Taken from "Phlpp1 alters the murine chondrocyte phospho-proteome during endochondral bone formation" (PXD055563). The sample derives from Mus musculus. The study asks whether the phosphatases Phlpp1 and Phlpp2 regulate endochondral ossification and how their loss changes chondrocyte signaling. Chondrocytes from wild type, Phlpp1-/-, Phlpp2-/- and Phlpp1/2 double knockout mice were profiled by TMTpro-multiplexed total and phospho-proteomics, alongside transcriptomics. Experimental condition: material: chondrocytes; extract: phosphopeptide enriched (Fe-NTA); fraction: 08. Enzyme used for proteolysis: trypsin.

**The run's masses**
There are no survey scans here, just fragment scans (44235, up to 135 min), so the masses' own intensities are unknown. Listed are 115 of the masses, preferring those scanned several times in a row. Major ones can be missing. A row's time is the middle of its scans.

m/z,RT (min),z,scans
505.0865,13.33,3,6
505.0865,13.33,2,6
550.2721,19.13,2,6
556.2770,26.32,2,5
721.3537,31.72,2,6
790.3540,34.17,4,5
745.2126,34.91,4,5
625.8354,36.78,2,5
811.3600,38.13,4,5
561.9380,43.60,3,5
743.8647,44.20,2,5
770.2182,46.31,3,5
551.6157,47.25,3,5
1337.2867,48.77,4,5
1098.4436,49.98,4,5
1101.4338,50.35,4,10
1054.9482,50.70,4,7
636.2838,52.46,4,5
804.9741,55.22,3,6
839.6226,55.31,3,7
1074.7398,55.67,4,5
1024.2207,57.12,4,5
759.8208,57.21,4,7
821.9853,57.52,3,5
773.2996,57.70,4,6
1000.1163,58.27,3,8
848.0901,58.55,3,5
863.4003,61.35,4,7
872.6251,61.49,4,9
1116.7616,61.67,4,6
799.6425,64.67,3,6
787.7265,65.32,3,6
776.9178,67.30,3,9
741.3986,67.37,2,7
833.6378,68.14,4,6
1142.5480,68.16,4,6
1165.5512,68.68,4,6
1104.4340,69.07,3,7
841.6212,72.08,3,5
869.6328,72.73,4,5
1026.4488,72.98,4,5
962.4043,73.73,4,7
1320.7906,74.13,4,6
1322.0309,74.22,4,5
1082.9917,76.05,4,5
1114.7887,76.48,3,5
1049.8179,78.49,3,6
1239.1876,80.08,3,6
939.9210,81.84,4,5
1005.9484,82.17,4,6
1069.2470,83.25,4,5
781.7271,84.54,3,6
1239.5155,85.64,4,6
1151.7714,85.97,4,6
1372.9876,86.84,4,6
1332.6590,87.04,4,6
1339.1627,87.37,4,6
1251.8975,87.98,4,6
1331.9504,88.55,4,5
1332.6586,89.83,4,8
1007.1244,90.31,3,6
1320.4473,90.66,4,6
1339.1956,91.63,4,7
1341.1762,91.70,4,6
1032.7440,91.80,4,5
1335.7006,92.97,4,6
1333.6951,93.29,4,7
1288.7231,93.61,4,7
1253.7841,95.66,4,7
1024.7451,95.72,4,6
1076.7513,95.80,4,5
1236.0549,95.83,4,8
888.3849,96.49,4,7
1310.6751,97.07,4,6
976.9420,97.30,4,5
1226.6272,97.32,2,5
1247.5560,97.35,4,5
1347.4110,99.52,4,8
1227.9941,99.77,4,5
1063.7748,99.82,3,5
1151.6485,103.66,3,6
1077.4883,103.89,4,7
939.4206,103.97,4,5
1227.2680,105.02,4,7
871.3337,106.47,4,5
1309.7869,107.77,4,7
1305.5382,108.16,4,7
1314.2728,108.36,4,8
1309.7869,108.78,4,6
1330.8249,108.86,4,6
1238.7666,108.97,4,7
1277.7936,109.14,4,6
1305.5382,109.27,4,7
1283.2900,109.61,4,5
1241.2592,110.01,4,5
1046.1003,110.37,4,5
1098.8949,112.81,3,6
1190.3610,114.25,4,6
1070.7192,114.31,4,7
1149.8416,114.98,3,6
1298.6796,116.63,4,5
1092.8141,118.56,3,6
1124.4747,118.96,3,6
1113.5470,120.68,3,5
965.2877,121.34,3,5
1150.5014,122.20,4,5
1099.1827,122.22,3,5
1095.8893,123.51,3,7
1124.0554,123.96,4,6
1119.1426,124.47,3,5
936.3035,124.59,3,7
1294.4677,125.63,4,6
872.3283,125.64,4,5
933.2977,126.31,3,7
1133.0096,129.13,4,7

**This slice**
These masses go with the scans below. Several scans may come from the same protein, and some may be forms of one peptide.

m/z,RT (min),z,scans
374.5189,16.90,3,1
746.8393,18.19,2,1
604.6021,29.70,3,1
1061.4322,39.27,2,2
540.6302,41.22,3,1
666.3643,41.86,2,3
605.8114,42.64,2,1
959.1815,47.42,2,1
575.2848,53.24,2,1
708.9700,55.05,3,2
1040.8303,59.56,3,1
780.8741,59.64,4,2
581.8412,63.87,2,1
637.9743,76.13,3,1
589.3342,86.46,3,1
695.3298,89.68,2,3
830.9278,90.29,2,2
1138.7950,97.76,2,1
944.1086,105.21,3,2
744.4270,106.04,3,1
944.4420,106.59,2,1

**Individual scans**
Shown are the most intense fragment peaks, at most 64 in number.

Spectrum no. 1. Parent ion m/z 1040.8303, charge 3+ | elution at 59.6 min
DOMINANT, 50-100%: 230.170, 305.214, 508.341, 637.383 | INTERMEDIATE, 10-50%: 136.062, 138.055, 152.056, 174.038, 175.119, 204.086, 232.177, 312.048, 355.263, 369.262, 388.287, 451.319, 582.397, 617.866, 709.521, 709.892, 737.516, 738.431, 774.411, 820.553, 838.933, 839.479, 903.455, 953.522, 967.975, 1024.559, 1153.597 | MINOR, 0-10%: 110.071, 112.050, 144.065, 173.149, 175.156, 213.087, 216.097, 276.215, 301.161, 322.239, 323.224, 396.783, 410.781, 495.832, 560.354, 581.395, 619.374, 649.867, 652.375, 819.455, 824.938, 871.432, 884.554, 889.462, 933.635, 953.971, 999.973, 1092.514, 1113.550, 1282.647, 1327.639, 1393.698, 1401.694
Potential peptides:
* [TMTpro]-K[TMTpro]M[Oxidation]LGEDS[Phospho]DEEEEANTTEGK[TMTpro] 0.99
From: Solute carrier family 4 (anion exchanger), member 1, adaptor protein (Slc4a1ap, E9PX68)
Ion assignments: 216.097 int NT, 305.214 cleaved tag, 369.262 b(1)(2+), 451.319 y(1), 508.341 y(2), 619.374 y(3)-H2O, 637.383 y(3), 649.867 b(6)(2+), 709.521 a(1), 737.516 b(1), 738.431 y(4), 820.553 b(2)-CH4SO, 839.479 y(5), 884.554 b(2), 933.635 b(3)-CH4SO, 953.522 y(6), 999.973 b(12)-H3PO4(2+), 1024.559 y(7), 1092.514 b(14)-H3PO4(2+), 1153.597 y(8), 1282.647 y(9)

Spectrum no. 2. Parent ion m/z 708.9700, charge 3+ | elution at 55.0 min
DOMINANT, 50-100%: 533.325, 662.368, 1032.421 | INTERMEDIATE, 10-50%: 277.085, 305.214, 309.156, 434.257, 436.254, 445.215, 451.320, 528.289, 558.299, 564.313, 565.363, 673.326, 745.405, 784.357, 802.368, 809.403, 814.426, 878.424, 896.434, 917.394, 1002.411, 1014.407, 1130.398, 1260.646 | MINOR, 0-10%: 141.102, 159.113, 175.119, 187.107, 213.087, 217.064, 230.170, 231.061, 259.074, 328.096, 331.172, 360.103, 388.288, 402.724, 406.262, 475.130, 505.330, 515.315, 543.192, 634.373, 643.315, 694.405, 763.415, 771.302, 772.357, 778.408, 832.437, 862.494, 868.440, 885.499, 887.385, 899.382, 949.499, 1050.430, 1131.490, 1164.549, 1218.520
Potential peptides:
* [TMTpro]-EVEM[Oxidation]SVDDEDINSS[Phospho]R 0.65
* [TMTpro]-EVEM[Oxidation]SVDDEDINS[Phospho]SR 0.35
These differ only in where the modification sits.
From: Anillin (Anln, Q8K298)
Ion assignments under the best match: 159.113 int SV-CO, 175.119 y(1), 187.107 int SV, 231.061 int DD, 259.074 int EM[Oxidation]-H2O, 277.085 int EM[Oxidation], 305.214 cleaved tag, 331.172 y(3)-H3PO4, 360.103 int DDE, 406.262 a(1), 434.257 b(1), 445.215 y(4)-H3PO4, 475.130 int DDED, 505.330 a(2), 515.315 b(2)-H2O, 533.325 b(2), 543.192 y(4), 558.299 y(5)-H3PO4, 634.373 a(3), 662.368 b(3), 673.326 y(6)-H3PO4, 745.405 b(4)-CH4SO, 771.302 y(6), 802.368 y(7)-H3PO4, 809.403 b(4), 832.437 b(5)-CH4SO, 868.440 a(5), 878.424 b(5)-H2O, 896.434 b(5), 917.394 y(8)-H3PO4, 1032.421 y(9)-H3PO4, 1130.398 y(9), 1131.490 y(10)-H3PO4, 1218.520 y(11)-H3PO4

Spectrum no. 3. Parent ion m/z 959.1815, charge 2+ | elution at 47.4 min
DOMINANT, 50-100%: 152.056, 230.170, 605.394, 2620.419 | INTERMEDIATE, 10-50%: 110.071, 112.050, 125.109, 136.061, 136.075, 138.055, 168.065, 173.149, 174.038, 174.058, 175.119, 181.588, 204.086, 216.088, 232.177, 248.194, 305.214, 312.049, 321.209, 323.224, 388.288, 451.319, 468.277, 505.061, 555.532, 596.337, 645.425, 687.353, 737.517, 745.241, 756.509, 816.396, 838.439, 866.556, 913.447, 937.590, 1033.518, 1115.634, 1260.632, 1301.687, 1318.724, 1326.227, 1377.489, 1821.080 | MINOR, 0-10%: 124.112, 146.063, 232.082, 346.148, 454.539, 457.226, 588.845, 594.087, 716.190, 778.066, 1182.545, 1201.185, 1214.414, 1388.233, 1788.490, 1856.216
Potential peptides: unknown

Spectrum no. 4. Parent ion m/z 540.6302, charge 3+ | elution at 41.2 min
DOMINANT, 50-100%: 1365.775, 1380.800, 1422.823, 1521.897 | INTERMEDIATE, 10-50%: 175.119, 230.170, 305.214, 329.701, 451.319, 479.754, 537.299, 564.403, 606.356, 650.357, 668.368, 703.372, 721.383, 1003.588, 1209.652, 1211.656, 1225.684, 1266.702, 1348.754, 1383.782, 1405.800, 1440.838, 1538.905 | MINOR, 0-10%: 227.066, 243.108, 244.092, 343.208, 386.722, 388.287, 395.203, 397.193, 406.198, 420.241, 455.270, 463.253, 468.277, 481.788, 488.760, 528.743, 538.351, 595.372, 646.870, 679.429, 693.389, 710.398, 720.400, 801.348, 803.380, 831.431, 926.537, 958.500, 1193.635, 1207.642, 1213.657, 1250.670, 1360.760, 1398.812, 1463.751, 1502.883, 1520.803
Potential peptides:
* [TMTpro]-RQS[Phospho]NADIK[TMTpro] 0.90
From: Dedicator of cytokinesis protein 11 (Dock11, A2AF47)
Ion assignments: 305.214 cleaved tag, 329.701 b(3)-H3PO4(2+), 386.722 b(4)-H3PO4(2+), 451.319 y(1), 479.754 b(6)-H3PO4(2+), 528.743 b(6)(2+), 564.403 y(2), 679.429 y(3), 958.500 b(6)-H3PO4

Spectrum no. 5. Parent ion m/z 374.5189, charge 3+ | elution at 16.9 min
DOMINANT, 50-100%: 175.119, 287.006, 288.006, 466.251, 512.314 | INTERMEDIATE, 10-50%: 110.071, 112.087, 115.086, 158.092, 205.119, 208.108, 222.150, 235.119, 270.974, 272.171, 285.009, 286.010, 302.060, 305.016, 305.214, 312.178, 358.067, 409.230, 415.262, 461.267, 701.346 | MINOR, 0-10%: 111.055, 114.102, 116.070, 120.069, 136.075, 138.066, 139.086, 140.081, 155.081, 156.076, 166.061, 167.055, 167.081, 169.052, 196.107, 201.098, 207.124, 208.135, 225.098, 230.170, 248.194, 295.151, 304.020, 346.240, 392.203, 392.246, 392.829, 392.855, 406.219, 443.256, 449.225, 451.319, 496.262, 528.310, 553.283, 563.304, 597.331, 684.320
Potential peptides:
* [TMTpro]-SS[Phospho]PGPHR 0.95
From: Endoribonuclease ZC3H12A (Zc3h12a, Q5D1E7)
Ion assignments: 110.071 immonium H, 112.087 immonium R-NH3, 158.092 y(1)-NH3, 175.119 y(1), 205.119 y(3)(2+), 295.151 y(2)-NH3, 305.214 cleaved tag, 312.178 y(2), 392.203 y(3)-NH3, 392.246 b(1), 409.230 y(3), 449.225 y(4)-NH3, 461.267 b(2)-H3PO4, 466.251 y(4), 563.304 y(5)

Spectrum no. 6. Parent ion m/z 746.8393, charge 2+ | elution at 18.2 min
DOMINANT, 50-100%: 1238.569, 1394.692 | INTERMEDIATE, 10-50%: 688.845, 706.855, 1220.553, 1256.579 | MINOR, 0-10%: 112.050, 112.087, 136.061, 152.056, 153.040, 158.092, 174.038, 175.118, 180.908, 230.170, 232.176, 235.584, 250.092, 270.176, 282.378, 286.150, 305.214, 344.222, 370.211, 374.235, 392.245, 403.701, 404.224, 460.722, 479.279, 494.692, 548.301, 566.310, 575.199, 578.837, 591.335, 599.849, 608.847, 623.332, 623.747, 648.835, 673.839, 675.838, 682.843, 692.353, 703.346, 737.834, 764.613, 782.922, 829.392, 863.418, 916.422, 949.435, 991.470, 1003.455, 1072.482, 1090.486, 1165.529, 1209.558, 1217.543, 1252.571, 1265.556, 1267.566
Potential peptides:
* [TMTpro]-SSSGS[Phospho]GGGGATGAR 0.90
From: CUE domain-containing protein 1 (Cuedc1, Q8R3V6)
Ion assignments: 112.087 immonium R-NH3, 158.092 y(1)-NH3, 175.118 y(1), 286.150 y(3)-NH3, 305.214 cleaved tag, 392.245 b(1), 404.224 y(4), 479.279 b(2), 548.301 b(3)-H2O, 566.310 b(3), 623.332 b(4), 692.353 b(5)-H3PO4, 703.346 y(9), 737.834 p-H2O(2+), 829.392 y(11)-H3PO4, 863.418 b(8)-H3PO4, 916.422 y(12)-H3PO4, 991.470 b(10)-H3PO4, 1003.455 y(13)-H3PO4

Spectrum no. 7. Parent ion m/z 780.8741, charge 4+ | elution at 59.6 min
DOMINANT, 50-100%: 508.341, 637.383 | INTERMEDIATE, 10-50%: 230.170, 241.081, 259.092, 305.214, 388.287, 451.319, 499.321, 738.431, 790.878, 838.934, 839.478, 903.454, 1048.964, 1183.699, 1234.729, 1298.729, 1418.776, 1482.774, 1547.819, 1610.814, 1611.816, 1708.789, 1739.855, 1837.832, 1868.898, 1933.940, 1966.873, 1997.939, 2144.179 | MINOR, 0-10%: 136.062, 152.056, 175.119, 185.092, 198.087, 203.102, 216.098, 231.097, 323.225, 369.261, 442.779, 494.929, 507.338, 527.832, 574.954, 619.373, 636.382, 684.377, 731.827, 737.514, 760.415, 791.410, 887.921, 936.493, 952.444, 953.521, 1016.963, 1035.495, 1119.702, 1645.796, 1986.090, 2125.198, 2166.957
The same neutral mass as scan 1, at another charge and at about the same time. The peaks in common include that scan's b(1), b(1)(2+), y(1), y(2), y(3), y(4), y(5) and y(6).
Potential peptides:
* [TMTpro]-K[TMTpro]M[Oxidation]LGEDS[Phospho]DEEEEANTTEGK[TMTpro] 0.99
From: Solute carrier family 4 (anion exchanger), member 1, adaptor protein (Slc4a1ap, E9PX68)
Ion assignments: 185.092 int TT-H2O, 198.087 int NT-H2O, 203.102 int TT, 216.098 int NT, 231.097 int TE, 241.081 int EE-H2O, 259.092 int EE, 305.214 cleaved tag, 369.261 b(1)(2+), 442.779 b(2)(2+), 451.319 y(1), 499.321 b(3)(2+), 508.341 y(2), 527.832 b(4)(2+), 619.373 y(3)-H2O, 637.383 y(3), 684.377 b(7)-H3PO4(2+), 737.514 b(1), 738.431 y(4), 790.878 b(8)(2+), 839.478 y(5), 936.493 y(6)-NH3, 953.521 y(6), 1035.495 b(13)-H3PO4(2+), 1048.964 b(12)(2+), 1119.702 b(5)-CH4SO, 1183.699 b(5), 1234.729 b(6)-CH4SO, 1298.729 b(6), 1482.774 b(8)-H3PO4, 1611.816 b(9)-H3PO4, 1645.796 b(9)-CH4SO

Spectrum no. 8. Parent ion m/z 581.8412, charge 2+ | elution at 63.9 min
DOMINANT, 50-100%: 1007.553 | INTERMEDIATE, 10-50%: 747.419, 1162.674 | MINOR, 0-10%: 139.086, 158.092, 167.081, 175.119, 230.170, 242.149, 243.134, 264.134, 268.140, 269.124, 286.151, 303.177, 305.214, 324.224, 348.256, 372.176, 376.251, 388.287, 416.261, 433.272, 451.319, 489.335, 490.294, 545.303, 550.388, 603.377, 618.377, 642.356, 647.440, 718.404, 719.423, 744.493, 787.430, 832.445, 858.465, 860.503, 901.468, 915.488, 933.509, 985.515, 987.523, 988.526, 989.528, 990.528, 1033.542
Potential peptides:
* [TMTpro]-ALEELQR 0.99
From: Cytoskeleton-associated protein 4 (Ckap4, Q8BMK4) (or a close relative)
Ion assignments: 158.092 y(1)-NH3, 175.119 y(1), 286.151 y(2)-NH3, 303.177 y(2), 305.214 cleaved tag, 348.256 a(1), 376.251 b(1), 416.261 y(3), 489.335 b(2), 545.303 y(4), 618.377 b(3), 719.423 a(4), 747.419 b(4), 787.430 y(6), 860.503 b(5), 1162.674 p

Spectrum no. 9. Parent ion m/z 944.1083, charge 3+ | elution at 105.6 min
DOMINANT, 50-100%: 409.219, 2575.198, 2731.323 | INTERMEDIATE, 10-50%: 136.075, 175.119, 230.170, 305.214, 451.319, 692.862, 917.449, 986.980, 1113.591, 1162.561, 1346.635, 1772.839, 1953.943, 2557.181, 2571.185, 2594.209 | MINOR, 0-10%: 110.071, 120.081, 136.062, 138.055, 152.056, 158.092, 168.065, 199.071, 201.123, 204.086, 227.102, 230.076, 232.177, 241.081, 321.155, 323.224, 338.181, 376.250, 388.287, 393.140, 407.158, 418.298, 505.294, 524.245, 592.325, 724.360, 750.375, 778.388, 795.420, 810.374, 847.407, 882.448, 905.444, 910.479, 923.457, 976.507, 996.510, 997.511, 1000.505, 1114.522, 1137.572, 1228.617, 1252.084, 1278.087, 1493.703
Potential peptides:
* [TMTpro]-AESADS[Phospho]LGSEDRDLLYSIDAYR 0.95
From: Anillin (Anln, Q8K298)
Ion assignments: 136.075 immonium Y, 158.092 y(1)-NH3, 175.119 y(1), 305.214 cleaved tag, 321.155 y(2)-NH3, 338.181 y(2), 376.250 b(1), 409.219 y(3), 505.294 b(2), 524.245 y(4), 592.325 b(3), 692.862 y(11)(2+), 724.360 y(6), 750.375 y(12)(2+), 778.388 b(5), 810.374 b(13)-H3PO4(2+), 847.407 b(6)-H3PO4, 923.457 b(15)-H3PO4(2+), 1000.505 y(8), 1113.591 y(9), 1114.522 y(20)-H3PO4(2+), 1162.561 b(19)-H3PO4(2+), 1228.617 y(10), 1772.839 y(15)

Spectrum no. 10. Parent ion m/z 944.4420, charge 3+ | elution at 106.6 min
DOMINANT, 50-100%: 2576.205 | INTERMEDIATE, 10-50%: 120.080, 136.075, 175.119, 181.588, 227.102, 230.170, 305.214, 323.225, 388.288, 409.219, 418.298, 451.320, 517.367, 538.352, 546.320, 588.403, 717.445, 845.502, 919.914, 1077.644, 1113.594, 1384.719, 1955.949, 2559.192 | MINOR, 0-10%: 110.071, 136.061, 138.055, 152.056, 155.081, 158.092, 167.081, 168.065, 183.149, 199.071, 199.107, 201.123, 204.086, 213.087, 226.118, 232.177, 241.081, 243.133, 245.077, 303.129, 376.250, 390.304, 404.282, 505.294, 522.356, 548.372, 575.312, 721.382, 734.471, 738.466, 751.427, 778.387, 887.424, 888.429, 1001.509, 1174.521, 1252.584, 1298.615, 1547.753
Potential peptides:
* [TMTpro]-AESADS[Phospho]LGSEDRDLLYSIDAYR picked at isotope +1 0.80
* [TMTpro]-AESADSLGS[Phospho]EDRDLLYSIDAYR picked at isotope +1 0.10
These differ only in where the modification sits.
From: Anillin (Anln, Q8K298)
Ion assignments under the best match: 136.075 immonium Y, 158.092 y(1)-NH3, 175.119 y(1), 305.214 cleaved tag, 376.250 b(1), 409.219 y(3), 505.294 b(2), 778.387 b(5), 887.424 y(7), 888.429 y(7) iso1, 1113.594 y(9), 1384.719 y(11)

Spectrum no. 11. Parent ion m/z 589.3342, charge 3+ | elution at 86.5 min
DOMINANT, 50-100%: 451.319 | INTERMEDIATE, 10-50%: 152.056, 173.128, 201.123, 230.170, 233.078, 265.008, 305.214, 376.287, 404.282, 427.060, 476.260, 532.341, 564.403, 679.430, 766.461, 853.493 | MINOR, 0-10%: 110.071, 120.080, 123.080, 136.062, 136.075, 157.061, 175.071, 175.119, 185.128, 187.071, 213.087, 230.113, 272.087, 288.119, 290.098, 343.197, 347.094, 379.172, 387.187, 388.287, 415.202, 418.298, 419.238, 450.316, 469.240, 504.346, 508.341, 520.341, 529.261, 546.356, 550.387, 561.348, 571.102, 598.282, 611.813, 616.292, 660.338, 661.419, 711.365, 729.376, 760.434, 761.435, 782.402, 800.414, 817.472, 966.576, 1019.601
Potential peptides:
* SLGETQLALSSDLK[TMTpro] 0.99
From: Cytoskeleton-associated protein 4 (Ckap4, Q8BMK4)
Ion assignments: 157.061 int SS-H2O, 173.128 a(2), 175.071 int SS, 185.128 int LA, 187.071 int GE, 201.123 b(2), 230.113 int TQ, 272.087 int SSD-H2O, 288.119 int GET, 290.098 int SSD, 305.214 cleaved tag, 343.197 int TQL, 387.187 b(4), 451.319 y(1), 564.403 y(2), 598.282 b(6)-H2O, 616.292 b(6), 661.419 y(3)-H2O, 679.430 y(3), 711.365 b(7)-H2O, 729.376 b(7), 766.461 y(4), 782.402 b(8)-H2O, 800.414 b(8), 853.493 y(5), 966.576 y(6), 1019.601 y(7)-H2O

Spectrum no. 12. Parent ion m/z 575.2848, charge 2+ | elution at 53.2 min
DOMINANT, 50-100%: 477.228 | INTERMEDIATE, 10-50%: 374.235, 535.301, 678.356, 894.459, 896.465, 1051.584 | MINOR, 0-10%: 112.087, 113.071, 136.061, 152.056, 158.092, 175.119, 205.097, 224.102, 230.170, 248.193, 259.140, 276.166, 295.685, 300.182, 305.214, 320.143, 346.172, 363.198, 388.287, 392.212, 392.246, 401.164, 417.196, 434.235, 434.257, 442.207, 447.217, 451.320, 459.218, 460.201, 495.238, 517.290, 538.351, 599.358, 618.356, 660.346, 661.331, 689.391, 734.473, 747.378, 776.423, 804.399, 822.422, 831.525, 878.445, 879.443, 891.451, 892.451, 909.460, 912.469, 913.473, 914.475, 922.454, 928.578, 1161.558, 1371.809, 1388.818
Potential peptides:
* [TMTpro]-S[Phospho]PFASTR 0.90
From: E3 ubiquitin-protein ligase Praja-1 (Pja1, O55176)
Ion assignments: 112.087 immonium R-NH3, 158.092 y(1)-NH3, 175.119 y(1), 259.140 y(2)-NH3, 276.166 y(2), 305.214 cleaved tag, 346.172 y(3)-NH3, 363.198 y(3), 434.235 y(4), 618.356 b(3)-H3PO4, 660.346 y(6)-H2O, 661.331 y(6)-NH3, 678.356 y(6), 689.391 b(4)-H3PO4, 776.423 b(5)-H3PO4

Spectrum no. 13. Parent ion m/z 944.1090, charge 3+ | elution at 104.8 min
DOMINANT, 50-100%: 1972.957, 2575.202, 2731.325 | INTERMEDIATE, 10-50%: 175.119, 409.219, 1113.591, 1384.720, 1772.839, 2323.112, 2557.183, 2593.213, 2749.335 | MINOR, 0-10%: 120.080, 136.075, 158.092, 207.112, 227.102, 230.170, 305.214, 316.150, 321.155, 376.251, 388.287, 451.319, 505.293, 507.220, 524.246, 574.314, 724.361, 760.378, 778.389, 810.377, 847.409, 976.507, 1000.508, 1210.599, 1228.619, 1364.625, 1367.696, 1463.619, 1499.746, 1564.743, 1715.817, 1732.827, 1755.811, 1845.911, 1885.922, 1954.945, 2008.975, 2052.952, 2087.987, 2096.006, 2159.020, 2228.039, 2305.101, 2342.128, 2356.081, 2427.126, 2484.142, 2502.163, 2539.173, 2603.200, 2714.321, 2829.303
The same precursor as scan 9. A modification may sit on another residue here, which would move the fragments between the two sites. The peaks in common include that scan's y(1), y(3), y(4), y(6), y(8), y(9), y(10) and y(15).
Potential peptides:
* [TMTpro]-AES[Phospho]ADSLGSEDRDLLYSIDAYR 0.85
* [TMTpro]-AESADS[Phospho]LGSEDRDLLYSIDAYR 0.15
These differ only in where the modification sits.
From: Anillin (Anln, Q8K298)
Ion assignments under the best match: 136.075 immonium Y, 158.092 y(1)-NH3, 175.119 y(1), 305.214 cleaved tag, 316.150 int DSL, 321.155 y(2)-NH3, 376.251 b(1), 409.219 y(3), 505.293 b(2), 507.220 y(4)-NH3, 524.246 y(4), 574.314 b(3)-H3PO4, 724.361 y(6), 760.378 b(5)-H3PO4, 810.377 b(13)-H3PO4(2+), 847.409 b(6)-H3PO4, 1000.508 y(8), 1113.591 y(9), 1210.599 y(10)-H2O, 1228.619 y(10), 1367.696 y(11)-NH3, 1384.720 y(11), 1499.746 y(12), 1715.817 y(14), 1732.827 b(14)-H3PO4, 1755.811 y(15)-NH3, 1772.839 y(15), 1845.911 b(15)-H3PO4, 1885.922 y(16), 1954.945 y(17)-H2O, 1972.957 y(17), 2008.975 b(16)-H3PO4, 2087.987 y(18), 2096.006 b(17)-H3PO4, 2159.020 y(19), 2228.039 y(20)-H3PO4

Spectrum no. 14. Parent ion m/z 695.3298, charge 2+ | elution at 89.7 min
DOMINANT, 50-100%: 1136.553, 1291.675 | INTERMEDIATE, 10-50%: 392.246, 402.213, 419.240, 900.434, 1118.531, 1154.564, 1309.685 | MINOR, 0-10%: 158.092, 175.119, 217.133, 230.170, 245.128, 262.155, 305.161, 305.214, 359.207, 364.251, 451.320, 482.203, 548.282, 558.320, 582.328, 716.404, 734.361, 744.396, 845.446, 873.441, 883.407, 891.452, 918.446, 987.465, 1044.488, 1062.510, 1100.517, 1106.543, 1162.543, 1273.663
Potential peptides:
* [TMTpro]-SPS[Phospho]WEPFR 0.65
* [TMTpro]-S[Phospho]PSWEPFR 0.35
These differ only in where the modification sits.
From: Heat shock protein beta-1 (Hspb1, P14602)
Ion assignments under the best match: 158.092 y(1)-NH3, 175.119 y(1), 305.161 y(2)-NH3, 305.214 cleaved tag, 364.251 a(1), 392.246 b(1), 402.213 y(3)-NH3, 419.240 y(3), 548.282 y(4), 558.320 b(3)-H3PO4, 734.361 y(5), 744.396 b(4)-H3PO4, 873.441 b(5)-H3PO4, 900.434 y(7)-H3PO4

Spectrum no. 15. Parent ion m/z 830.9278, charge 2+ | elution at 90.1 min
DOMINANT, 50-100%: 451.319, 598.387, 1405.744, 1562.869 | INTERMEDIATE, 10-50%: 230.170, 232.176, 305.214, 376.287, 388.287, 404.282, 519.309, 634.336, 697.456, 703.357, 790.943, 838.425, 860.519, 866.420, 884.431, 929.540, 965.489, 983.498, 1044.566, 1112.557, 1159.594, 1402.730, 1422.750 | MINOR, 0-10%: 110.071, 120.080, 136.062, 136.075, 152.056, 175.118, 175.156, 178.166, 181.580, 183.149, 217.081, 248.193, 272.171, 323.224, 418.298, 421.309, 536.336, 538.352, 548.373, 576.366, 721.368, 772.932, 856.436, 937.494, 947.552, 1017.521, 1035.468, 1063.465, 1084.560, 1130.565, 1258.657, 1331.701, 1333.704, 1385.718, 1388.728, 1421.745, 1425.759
Potential peptides:
* [TMTpro]-EEAYS[Phospho]VFK[TMTpro] 0.98
From: Platelet-activating factor acetylhydrolase IB subunit beta (Pafah1b1, P63005)
Ion assignments: 120.080 immonium F, 136.075 immonium Y, 305.214 cleaved tag, 451.319 y(1), 598.387 y(2), 634.336 b(3), 697.456 y(3), 866.420 b(5)-H3PO4, 929.540 y(5)-H3PO4, 965.489 b(6)-H3PO4, 1035.468 a(6), 1063.465 b(6), 1112.557 b(7)-H3PO4

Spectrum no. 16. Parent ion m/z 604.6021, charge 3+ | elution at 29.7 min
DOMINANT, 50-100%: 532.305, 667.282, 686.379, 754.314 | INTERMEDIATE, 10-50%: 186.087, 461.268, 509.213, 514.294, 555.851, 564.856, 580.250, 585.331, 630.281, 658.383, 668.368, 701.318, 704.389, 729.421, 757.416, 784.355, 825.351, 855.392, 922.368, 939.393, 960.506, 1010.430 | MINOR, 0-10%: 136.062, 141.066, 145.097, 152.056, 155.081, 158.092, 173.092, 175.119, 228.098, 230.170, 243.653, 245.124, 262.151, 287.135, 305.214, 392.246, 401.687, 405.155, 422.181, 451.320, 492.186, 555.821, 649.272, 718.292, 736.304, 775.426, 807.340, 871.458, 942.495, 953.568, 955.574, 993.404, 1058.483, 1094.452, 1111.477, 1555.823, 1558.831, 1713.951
Potential peptides:
* [TMTpro]-SS[Phospho]AATANASSASC[Carbamidomethyl]SR 0.95
From: Cytoskeleton-associated protein 4 (Ckap4, Q8BMK4)
Ion assignments: 145.097 int AT-CO, 155.081 int AT-H2O, 158.092 y(1)-NH3, 173.092 int AT, 175.119 y(1), 186.087 int AN, 245.124 y(2)-NH3, 262.151 y(2), 287.135 int TAN, 305.214 cleaved tag, 392.246 b(1), 405.155 y(3)-NH3, 422.181 y(3), 461.268 b(2)-H3PO4, 492.186 y(4)-NH3, 509.213 y(4), 532.305 b(3)-H3PO4, 580.250 y(5), 630.281 b(3), 649.272 y(6)-H2O, 667.282 y(6), 701.318 b(4), 704.389 b(5)-H3PO4, 736.304 y(7)-H2O, 754.314 y(7), 775.426 b(6)-H3PO4, 784.355 b(5)-H2O, 807.340 y(8)-H2O, 825.351 y(8), 855.392 b(6)-H2O, 922.368 y(9)-NH3, 939.393 y(9), 960.506 b(8)-H3PO4, 993.404 y(10)-NH3, 1010.430 y(10), 1058.483 b(8), 1094.452 y(11)-NH3, 1111.477 y(11)

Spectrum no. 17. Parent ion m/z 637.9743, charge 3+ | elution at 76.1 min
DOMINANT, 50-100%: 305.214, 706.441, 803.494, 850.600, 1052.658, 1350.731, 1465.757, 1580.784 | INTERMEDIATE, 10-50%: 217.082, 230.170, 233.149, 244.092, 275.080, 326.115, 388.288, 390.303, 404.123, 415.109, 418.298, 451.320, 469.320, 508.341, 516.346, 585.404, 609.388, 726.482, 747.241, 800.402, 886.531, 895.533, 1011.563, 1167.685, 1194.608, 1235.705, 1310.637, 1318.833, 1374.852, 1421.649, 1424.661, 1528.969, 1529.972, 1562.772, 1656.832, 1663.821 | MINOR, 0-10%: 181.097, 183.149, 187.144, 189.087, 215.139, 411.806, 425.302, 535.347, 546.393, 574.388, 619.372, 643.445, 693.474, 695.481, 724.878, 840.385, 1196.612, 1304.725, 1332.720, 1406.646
Potential peptides:
* [TMTpro]-LK[TMTpro]SDDS[Phospho]DDDTL 0.70
* [TMTpro]-LK[TMTpro]SDDSDDDT[Phospho]L 0.30
These differ only in where the modification sits.
From: UDP-sugar transporter protein SLC35A5 (Slc35a5, Q921R7)
Ion assignments under the best match: 215.139 y(2)-H2O, 233.149 y(2), 305.214 cleaved tag, 390.303 a(1), 418.298 b(1), 469.320 b(3)(2+), 840.385 b(9)(2+), 850.600 b(2), 1052.658 b(4), 1167.685 b(5)

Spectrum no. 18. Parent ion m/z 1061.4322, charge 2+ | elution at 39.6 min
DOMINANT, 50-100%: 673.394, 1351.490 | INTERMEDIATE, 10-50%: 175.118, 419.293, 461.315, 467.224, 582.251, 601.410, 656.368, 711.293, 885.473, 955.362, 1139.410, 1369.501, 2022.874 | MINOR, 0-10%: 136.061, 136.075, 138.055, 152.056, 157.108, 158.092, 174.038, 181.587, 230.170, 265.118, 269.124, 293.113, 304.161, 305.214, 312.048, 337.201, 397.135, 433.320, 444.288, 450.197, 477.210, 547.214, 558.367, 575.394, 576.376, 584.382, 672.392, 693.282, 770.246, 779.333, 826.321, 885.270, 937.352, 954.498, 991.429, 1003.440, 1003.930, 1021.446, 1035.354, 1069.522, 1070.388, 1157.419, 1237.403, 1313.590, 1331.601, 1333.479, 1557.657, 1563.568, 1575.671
Potential peptides:
* [TMTpro]-RPDPDS[Phospho]DEDEDYER 0.99
From: Splicing factor 45 (Rbm17, Q8JZX4)
Ion assignments: 136.075 immonium Y, 157.108 y(1)-H2O, 158.092 y(1)-NH3, 175.118 y(1), 265.118 int YE-CO, 293.113 int YE, 304.161 y(2), 305.214 cleaved tag, 433.320 a(1), 450.197 y(3)-NH3, 461.315 b(1), 467.224 y(3), 558.367 b(2), 582.251 y(4), 656.368 b(3)-NH3, 673.394 b(3), 693.282 y(5)-H2O, 711.293 y(5), 779.333 b(11)-H3PO4(2+), 826.321 y(6), 885.473 b(5), 937.352 y(7)-H2O, 954.498 b(6)-H3PO4, 955.362 y(7), 1069.522 b(7)-H3PO4, 1070.388 y(8), 1139.410 y(9)-H3PO4, 1313.590 b(9)-H3PO4, 1351.490 y(11)-H3PO4, 1557.657 b(11)-H3PO4, 1563.568 y(13)-H3PO4

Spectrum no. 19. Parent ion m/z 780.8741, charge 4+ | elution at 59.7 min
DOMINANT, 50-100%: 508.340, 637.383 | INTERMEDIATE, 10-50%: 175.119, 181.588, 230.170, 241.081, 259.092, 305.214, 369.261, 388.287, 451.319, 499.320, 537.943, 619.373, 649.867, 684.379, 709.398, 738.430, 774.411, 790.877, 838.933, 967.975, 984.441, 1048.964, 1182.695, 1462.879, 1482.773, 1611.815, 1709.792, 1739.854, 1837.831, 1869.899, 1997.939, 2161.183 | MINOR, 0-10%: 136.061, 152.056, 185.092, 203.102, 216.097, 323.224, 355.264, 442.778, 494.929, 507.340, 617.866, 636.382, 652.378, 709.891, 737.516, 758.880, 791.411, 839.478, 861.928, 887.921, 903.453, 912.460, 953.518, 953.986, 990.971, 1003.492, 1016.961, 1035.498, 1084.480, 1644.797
Same precursor as scan 7 and at about the same time. The peaks in common include scan 7's b(8)(2+), b(12)(2+), y(1), y(2), y(3), y(4), y(5) and y(6).
Potential peptides:
* [TMTpro]-K[TMTpro]M[Oxidation]LGEDS[Phospho]DEEEEANTTEGK[TMTpro] 0.99
From: Solute carrier family 4 (anion exchanger), member 1, adaptor protein (Slc4a1ap, E9PX68)
Ion assignments: 185.092 int TT-H2O, 203.102 int TT, 216.097 int NT, 241.081 int EE-H2O, 259.092 int EE, 305.214 cleaved tag, 369.261 b(1)(2+), 442.778 b(2)(2+), 451.319 y(1), 499.320 b(3)(2+), 508.340 y(2), 619.373 y(3)-H2O, 637.383 y(3), 649.867 b(6)(2+), 684.379 b(7)-H3PO4(2+), 737.516 b(1), 738.430 y(4), 790.877 b(8)(2+), 839.478 y(5), 953.518 y(6), 984.441 b(11)(2+), 1035.498 b(13)-H3PO4(2+), 1048.964 b(12)(2+), 1084.480 b(13)(2+), 1482.773 b(8)-H3PO4, 1611.815 b(9)-H3PO4, 1709.792 b(9), 1869.899 b(11)-H3PO4

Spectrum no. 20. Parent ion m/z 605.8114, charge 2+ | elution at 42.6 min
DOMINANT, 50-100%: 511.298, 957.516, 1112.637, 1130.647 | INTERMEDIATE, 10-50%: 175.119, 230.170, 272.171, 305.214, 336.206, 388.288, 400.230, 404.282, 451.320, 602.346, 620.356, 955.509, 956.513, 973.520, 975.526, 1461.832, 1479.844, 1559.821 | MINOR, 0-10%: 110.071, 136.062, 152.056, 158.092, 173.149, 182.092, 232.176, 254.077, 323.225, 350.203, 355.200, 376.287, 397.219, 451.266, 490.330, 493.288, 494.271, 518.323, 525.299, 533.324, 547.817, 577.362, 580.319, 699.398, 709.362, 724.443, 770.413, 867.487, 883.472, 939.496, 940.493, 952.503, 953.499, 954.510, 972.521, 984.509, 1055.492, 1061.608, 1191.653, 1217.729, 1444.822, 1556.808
Potential peptides:
* [TMTpro]-VES[Phospho]PPAAR 0.99
From: E3 ubiquitin-protein ligase Praja-1 (Pja1, O55176)
Ion assignments: 158.092 y(1)-NH3, 175.119 y(1), 305.214 cleaved tag, 376.287 a(1), 397.219 y(4)-NH3, 404.282 b(1), 494.271 y(5)-NH3, 511.298 y(5), 533.324 b(2), 580.319 y(6)-H3PO4, 602.346 b(3)-H3PO4, 699.398 b(4)-H3PO4, 709.362 y(7)-H3PO4, 867.487 b(6)-H3PO4

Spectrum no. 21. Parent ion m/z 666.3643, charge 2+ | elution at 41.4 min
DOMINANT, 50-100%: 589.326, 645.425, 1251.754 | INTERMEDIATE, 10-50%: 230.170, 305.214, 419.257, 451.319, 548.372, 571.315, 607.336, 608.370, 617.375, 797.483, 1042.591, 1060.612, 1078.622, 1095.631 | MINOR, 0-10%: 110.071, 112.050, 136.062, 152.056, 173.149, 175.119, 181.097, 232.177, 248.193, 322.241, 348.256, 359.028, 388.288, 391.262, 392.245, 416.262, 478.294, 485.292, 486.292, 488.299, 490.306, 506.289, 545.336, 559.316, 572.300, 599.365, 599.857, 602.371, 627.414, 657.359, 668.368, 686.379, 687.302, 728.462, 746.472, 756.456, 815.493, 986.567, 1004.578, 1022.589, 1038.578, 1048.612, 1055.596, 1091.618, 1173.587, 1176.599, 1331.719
Potential peptides:
* [TMTpro]-GGST[Phospho]PK[TMTpro]P 0.90
From: Endoribonuclease ZC3H12A (Zc3h12a, Q5D1E7)
Ion assignments: 305.214 cleaved tag, 391.262 a(2), 419.257 b(2), 478.294 a(3), 506.289 b(3), 548.372 y(2), 589.326 b(4)-H3PO4, 617.375 p-H3PO4(2+), 627.414 y(3)-H2O, 645.425 y(3), 657.359 p-H2O(2+), 686.379 b(5)-H3PO4, 687.302 b(4), 728.462 y(4)-H3PO4, 815.493 y(5)-H3PO4, 1331.719 p

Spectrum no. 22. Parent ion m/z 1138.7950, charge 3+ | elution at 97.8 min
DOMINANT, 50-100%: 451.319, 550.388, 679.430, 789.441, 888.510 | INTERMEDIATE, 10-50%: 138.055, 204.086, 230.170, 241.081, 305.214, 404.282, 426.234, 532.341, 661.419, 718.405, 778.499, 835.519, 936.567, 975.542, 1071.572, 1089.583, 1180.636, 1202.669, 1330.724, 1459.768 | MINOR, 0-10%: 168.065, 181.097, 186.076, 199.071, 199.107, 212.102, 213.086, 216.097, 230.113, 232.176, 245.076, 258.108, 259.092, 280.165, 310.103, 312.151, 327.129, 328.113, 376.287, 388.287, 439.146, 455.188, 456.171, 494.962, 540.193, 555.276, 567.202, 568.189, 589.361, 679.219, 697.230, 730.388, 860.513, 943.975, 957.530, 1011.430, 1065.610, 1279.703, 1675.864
Potential peptides: no confident match

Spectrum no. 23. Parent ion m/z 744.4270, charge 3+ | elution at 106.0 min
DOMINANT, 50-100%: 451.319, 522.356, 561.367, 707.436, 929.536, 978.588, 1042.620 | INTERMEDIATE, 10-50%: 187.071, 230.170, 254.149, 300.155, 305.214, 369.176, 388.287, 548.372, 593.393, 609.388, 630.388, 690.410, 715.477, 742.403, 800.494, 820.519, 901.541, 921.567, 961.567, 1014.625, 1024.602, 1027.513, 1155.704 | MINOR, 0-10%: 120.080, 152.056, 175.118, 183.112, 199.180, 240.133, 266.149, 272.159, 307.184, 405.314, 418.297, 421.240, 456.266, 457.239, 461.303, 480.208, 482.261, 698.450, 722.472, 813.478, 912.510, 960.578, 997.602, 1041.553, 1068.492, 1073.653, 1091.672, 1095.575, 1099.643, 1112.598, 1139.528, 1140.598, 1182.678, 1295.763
Potential peptides: no peptide assigned

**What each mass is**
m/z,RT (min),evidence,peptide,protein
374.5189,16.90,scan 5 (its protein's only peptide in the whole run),[TMTpro]-SS[Phospho]PGPHR,Zc3h12a (rests on one peptide)
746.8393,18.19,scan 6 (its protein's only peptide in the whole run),[TMTpro]-SSSGS[Phospho]GGGGATGAR,Cuedc1 (rests on one peptide)
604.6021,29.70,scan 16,[TMTpro]-SS[Phospho]AATANASSASC[Carbamidomethyl]SR,Ckap4
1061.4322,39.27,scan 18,[TMTpro]-RPDPDS[Phospho]DEDEDYER,Rbm17
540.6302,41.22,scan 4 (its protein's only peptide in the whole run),[TMTpro]-RQS[Phospho]NADIK[TMTpro],Dock11 (rests on one peptide)
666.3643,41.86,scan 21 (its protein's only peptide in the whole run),[TMTpro]-GGST[Phospho]PK[TMTpro]P,Zc3h12a (rests on one peptide)
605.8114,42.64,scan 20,[TMTpro]-VES[Phospho]PPAAR,Pja1
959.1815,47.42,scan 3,unlabelled,-
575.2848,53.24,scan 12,[TMTpro]-S[Phospho]PFASTR,Pja1
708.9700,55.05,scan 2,[TMTpro]-EVEM[Oxidation]SVDDEDINSS[Phospho]R (site uncertain),Anln
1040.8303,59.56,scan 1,[TMTpro]-K[TMTpro]M[Oxidation]LGEDS[Phospho]DEEEEANTTEGK[TMTpro],Slc4a1ap
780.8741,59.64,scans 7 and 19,[TMTpro]-K[TMTpro]M[Oxidation]LGEDS[Phospho]DEEEEANTTEGK[TMTpro],Slc4a1ap
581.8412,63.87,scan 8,[TMTpro]-ALEELQR,Ckap4 (or a close relative)
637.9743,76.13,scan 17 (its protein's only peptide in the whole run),[TMTpro]-LK[TMTpro]SDDS[Phospho]DDDTL (site uncertain),Slc35a5 (rests on one peptide)
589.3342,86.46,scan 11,SLGETQLALSSDLK[TMTpro],Ckap4
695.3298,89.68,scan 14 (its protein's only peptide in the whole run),[TMTpro]-SPS[Phospho]WEPFR (site uncertain),Hspb1 (rests on one peptide)
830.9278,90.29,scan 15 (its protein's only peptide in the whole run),[TMTpro]-EEAYS[Phospho]VFK[TMTpro],Pafah1b1 (rests on one peptide)
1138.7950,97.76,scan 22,unlabelled,-
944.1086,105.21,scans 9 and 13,[TMTpro]-AESADS[Phospho]LGSEDRDLLYSIDAYR,Anln
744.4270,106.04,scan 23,unlabelled,-
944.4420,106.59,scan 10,[TMTpro]-AESADS[Phospho]LGSEDRDLLYSIDAYR picked at isotope +1 (site uncertain),Anln

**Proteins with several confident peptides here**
- Scans 2, 9, 10 and 13: 2 peptides of Anillin (Anln, Q8K298). These scans cover residues 544-558 and 651-672 of its 1121 residues.
- Scans 5 and 21: 2 peptides of Endoribonuclease ZC3H12A (Zc3h12a, Q5D1E7). These scans cover residues 112-118 and 385-391 of its 596 residues.
- Scans 8, 11 and 16: 3 peptides of Cytoskeleton-associated protein 4 (Ckap4, Q8BMK4). These scans cover residues 67-81, 378-384 and 450-463 of its 575 residues. 1 of the peptides could also come from a close relative.
- Scans 12 and 20: 2 peptides of E3 ubiquitin-protein ligase Praja-1 (Pja1, O55176). These scans cover residues 32-38 and 135-142 of its 578 residues.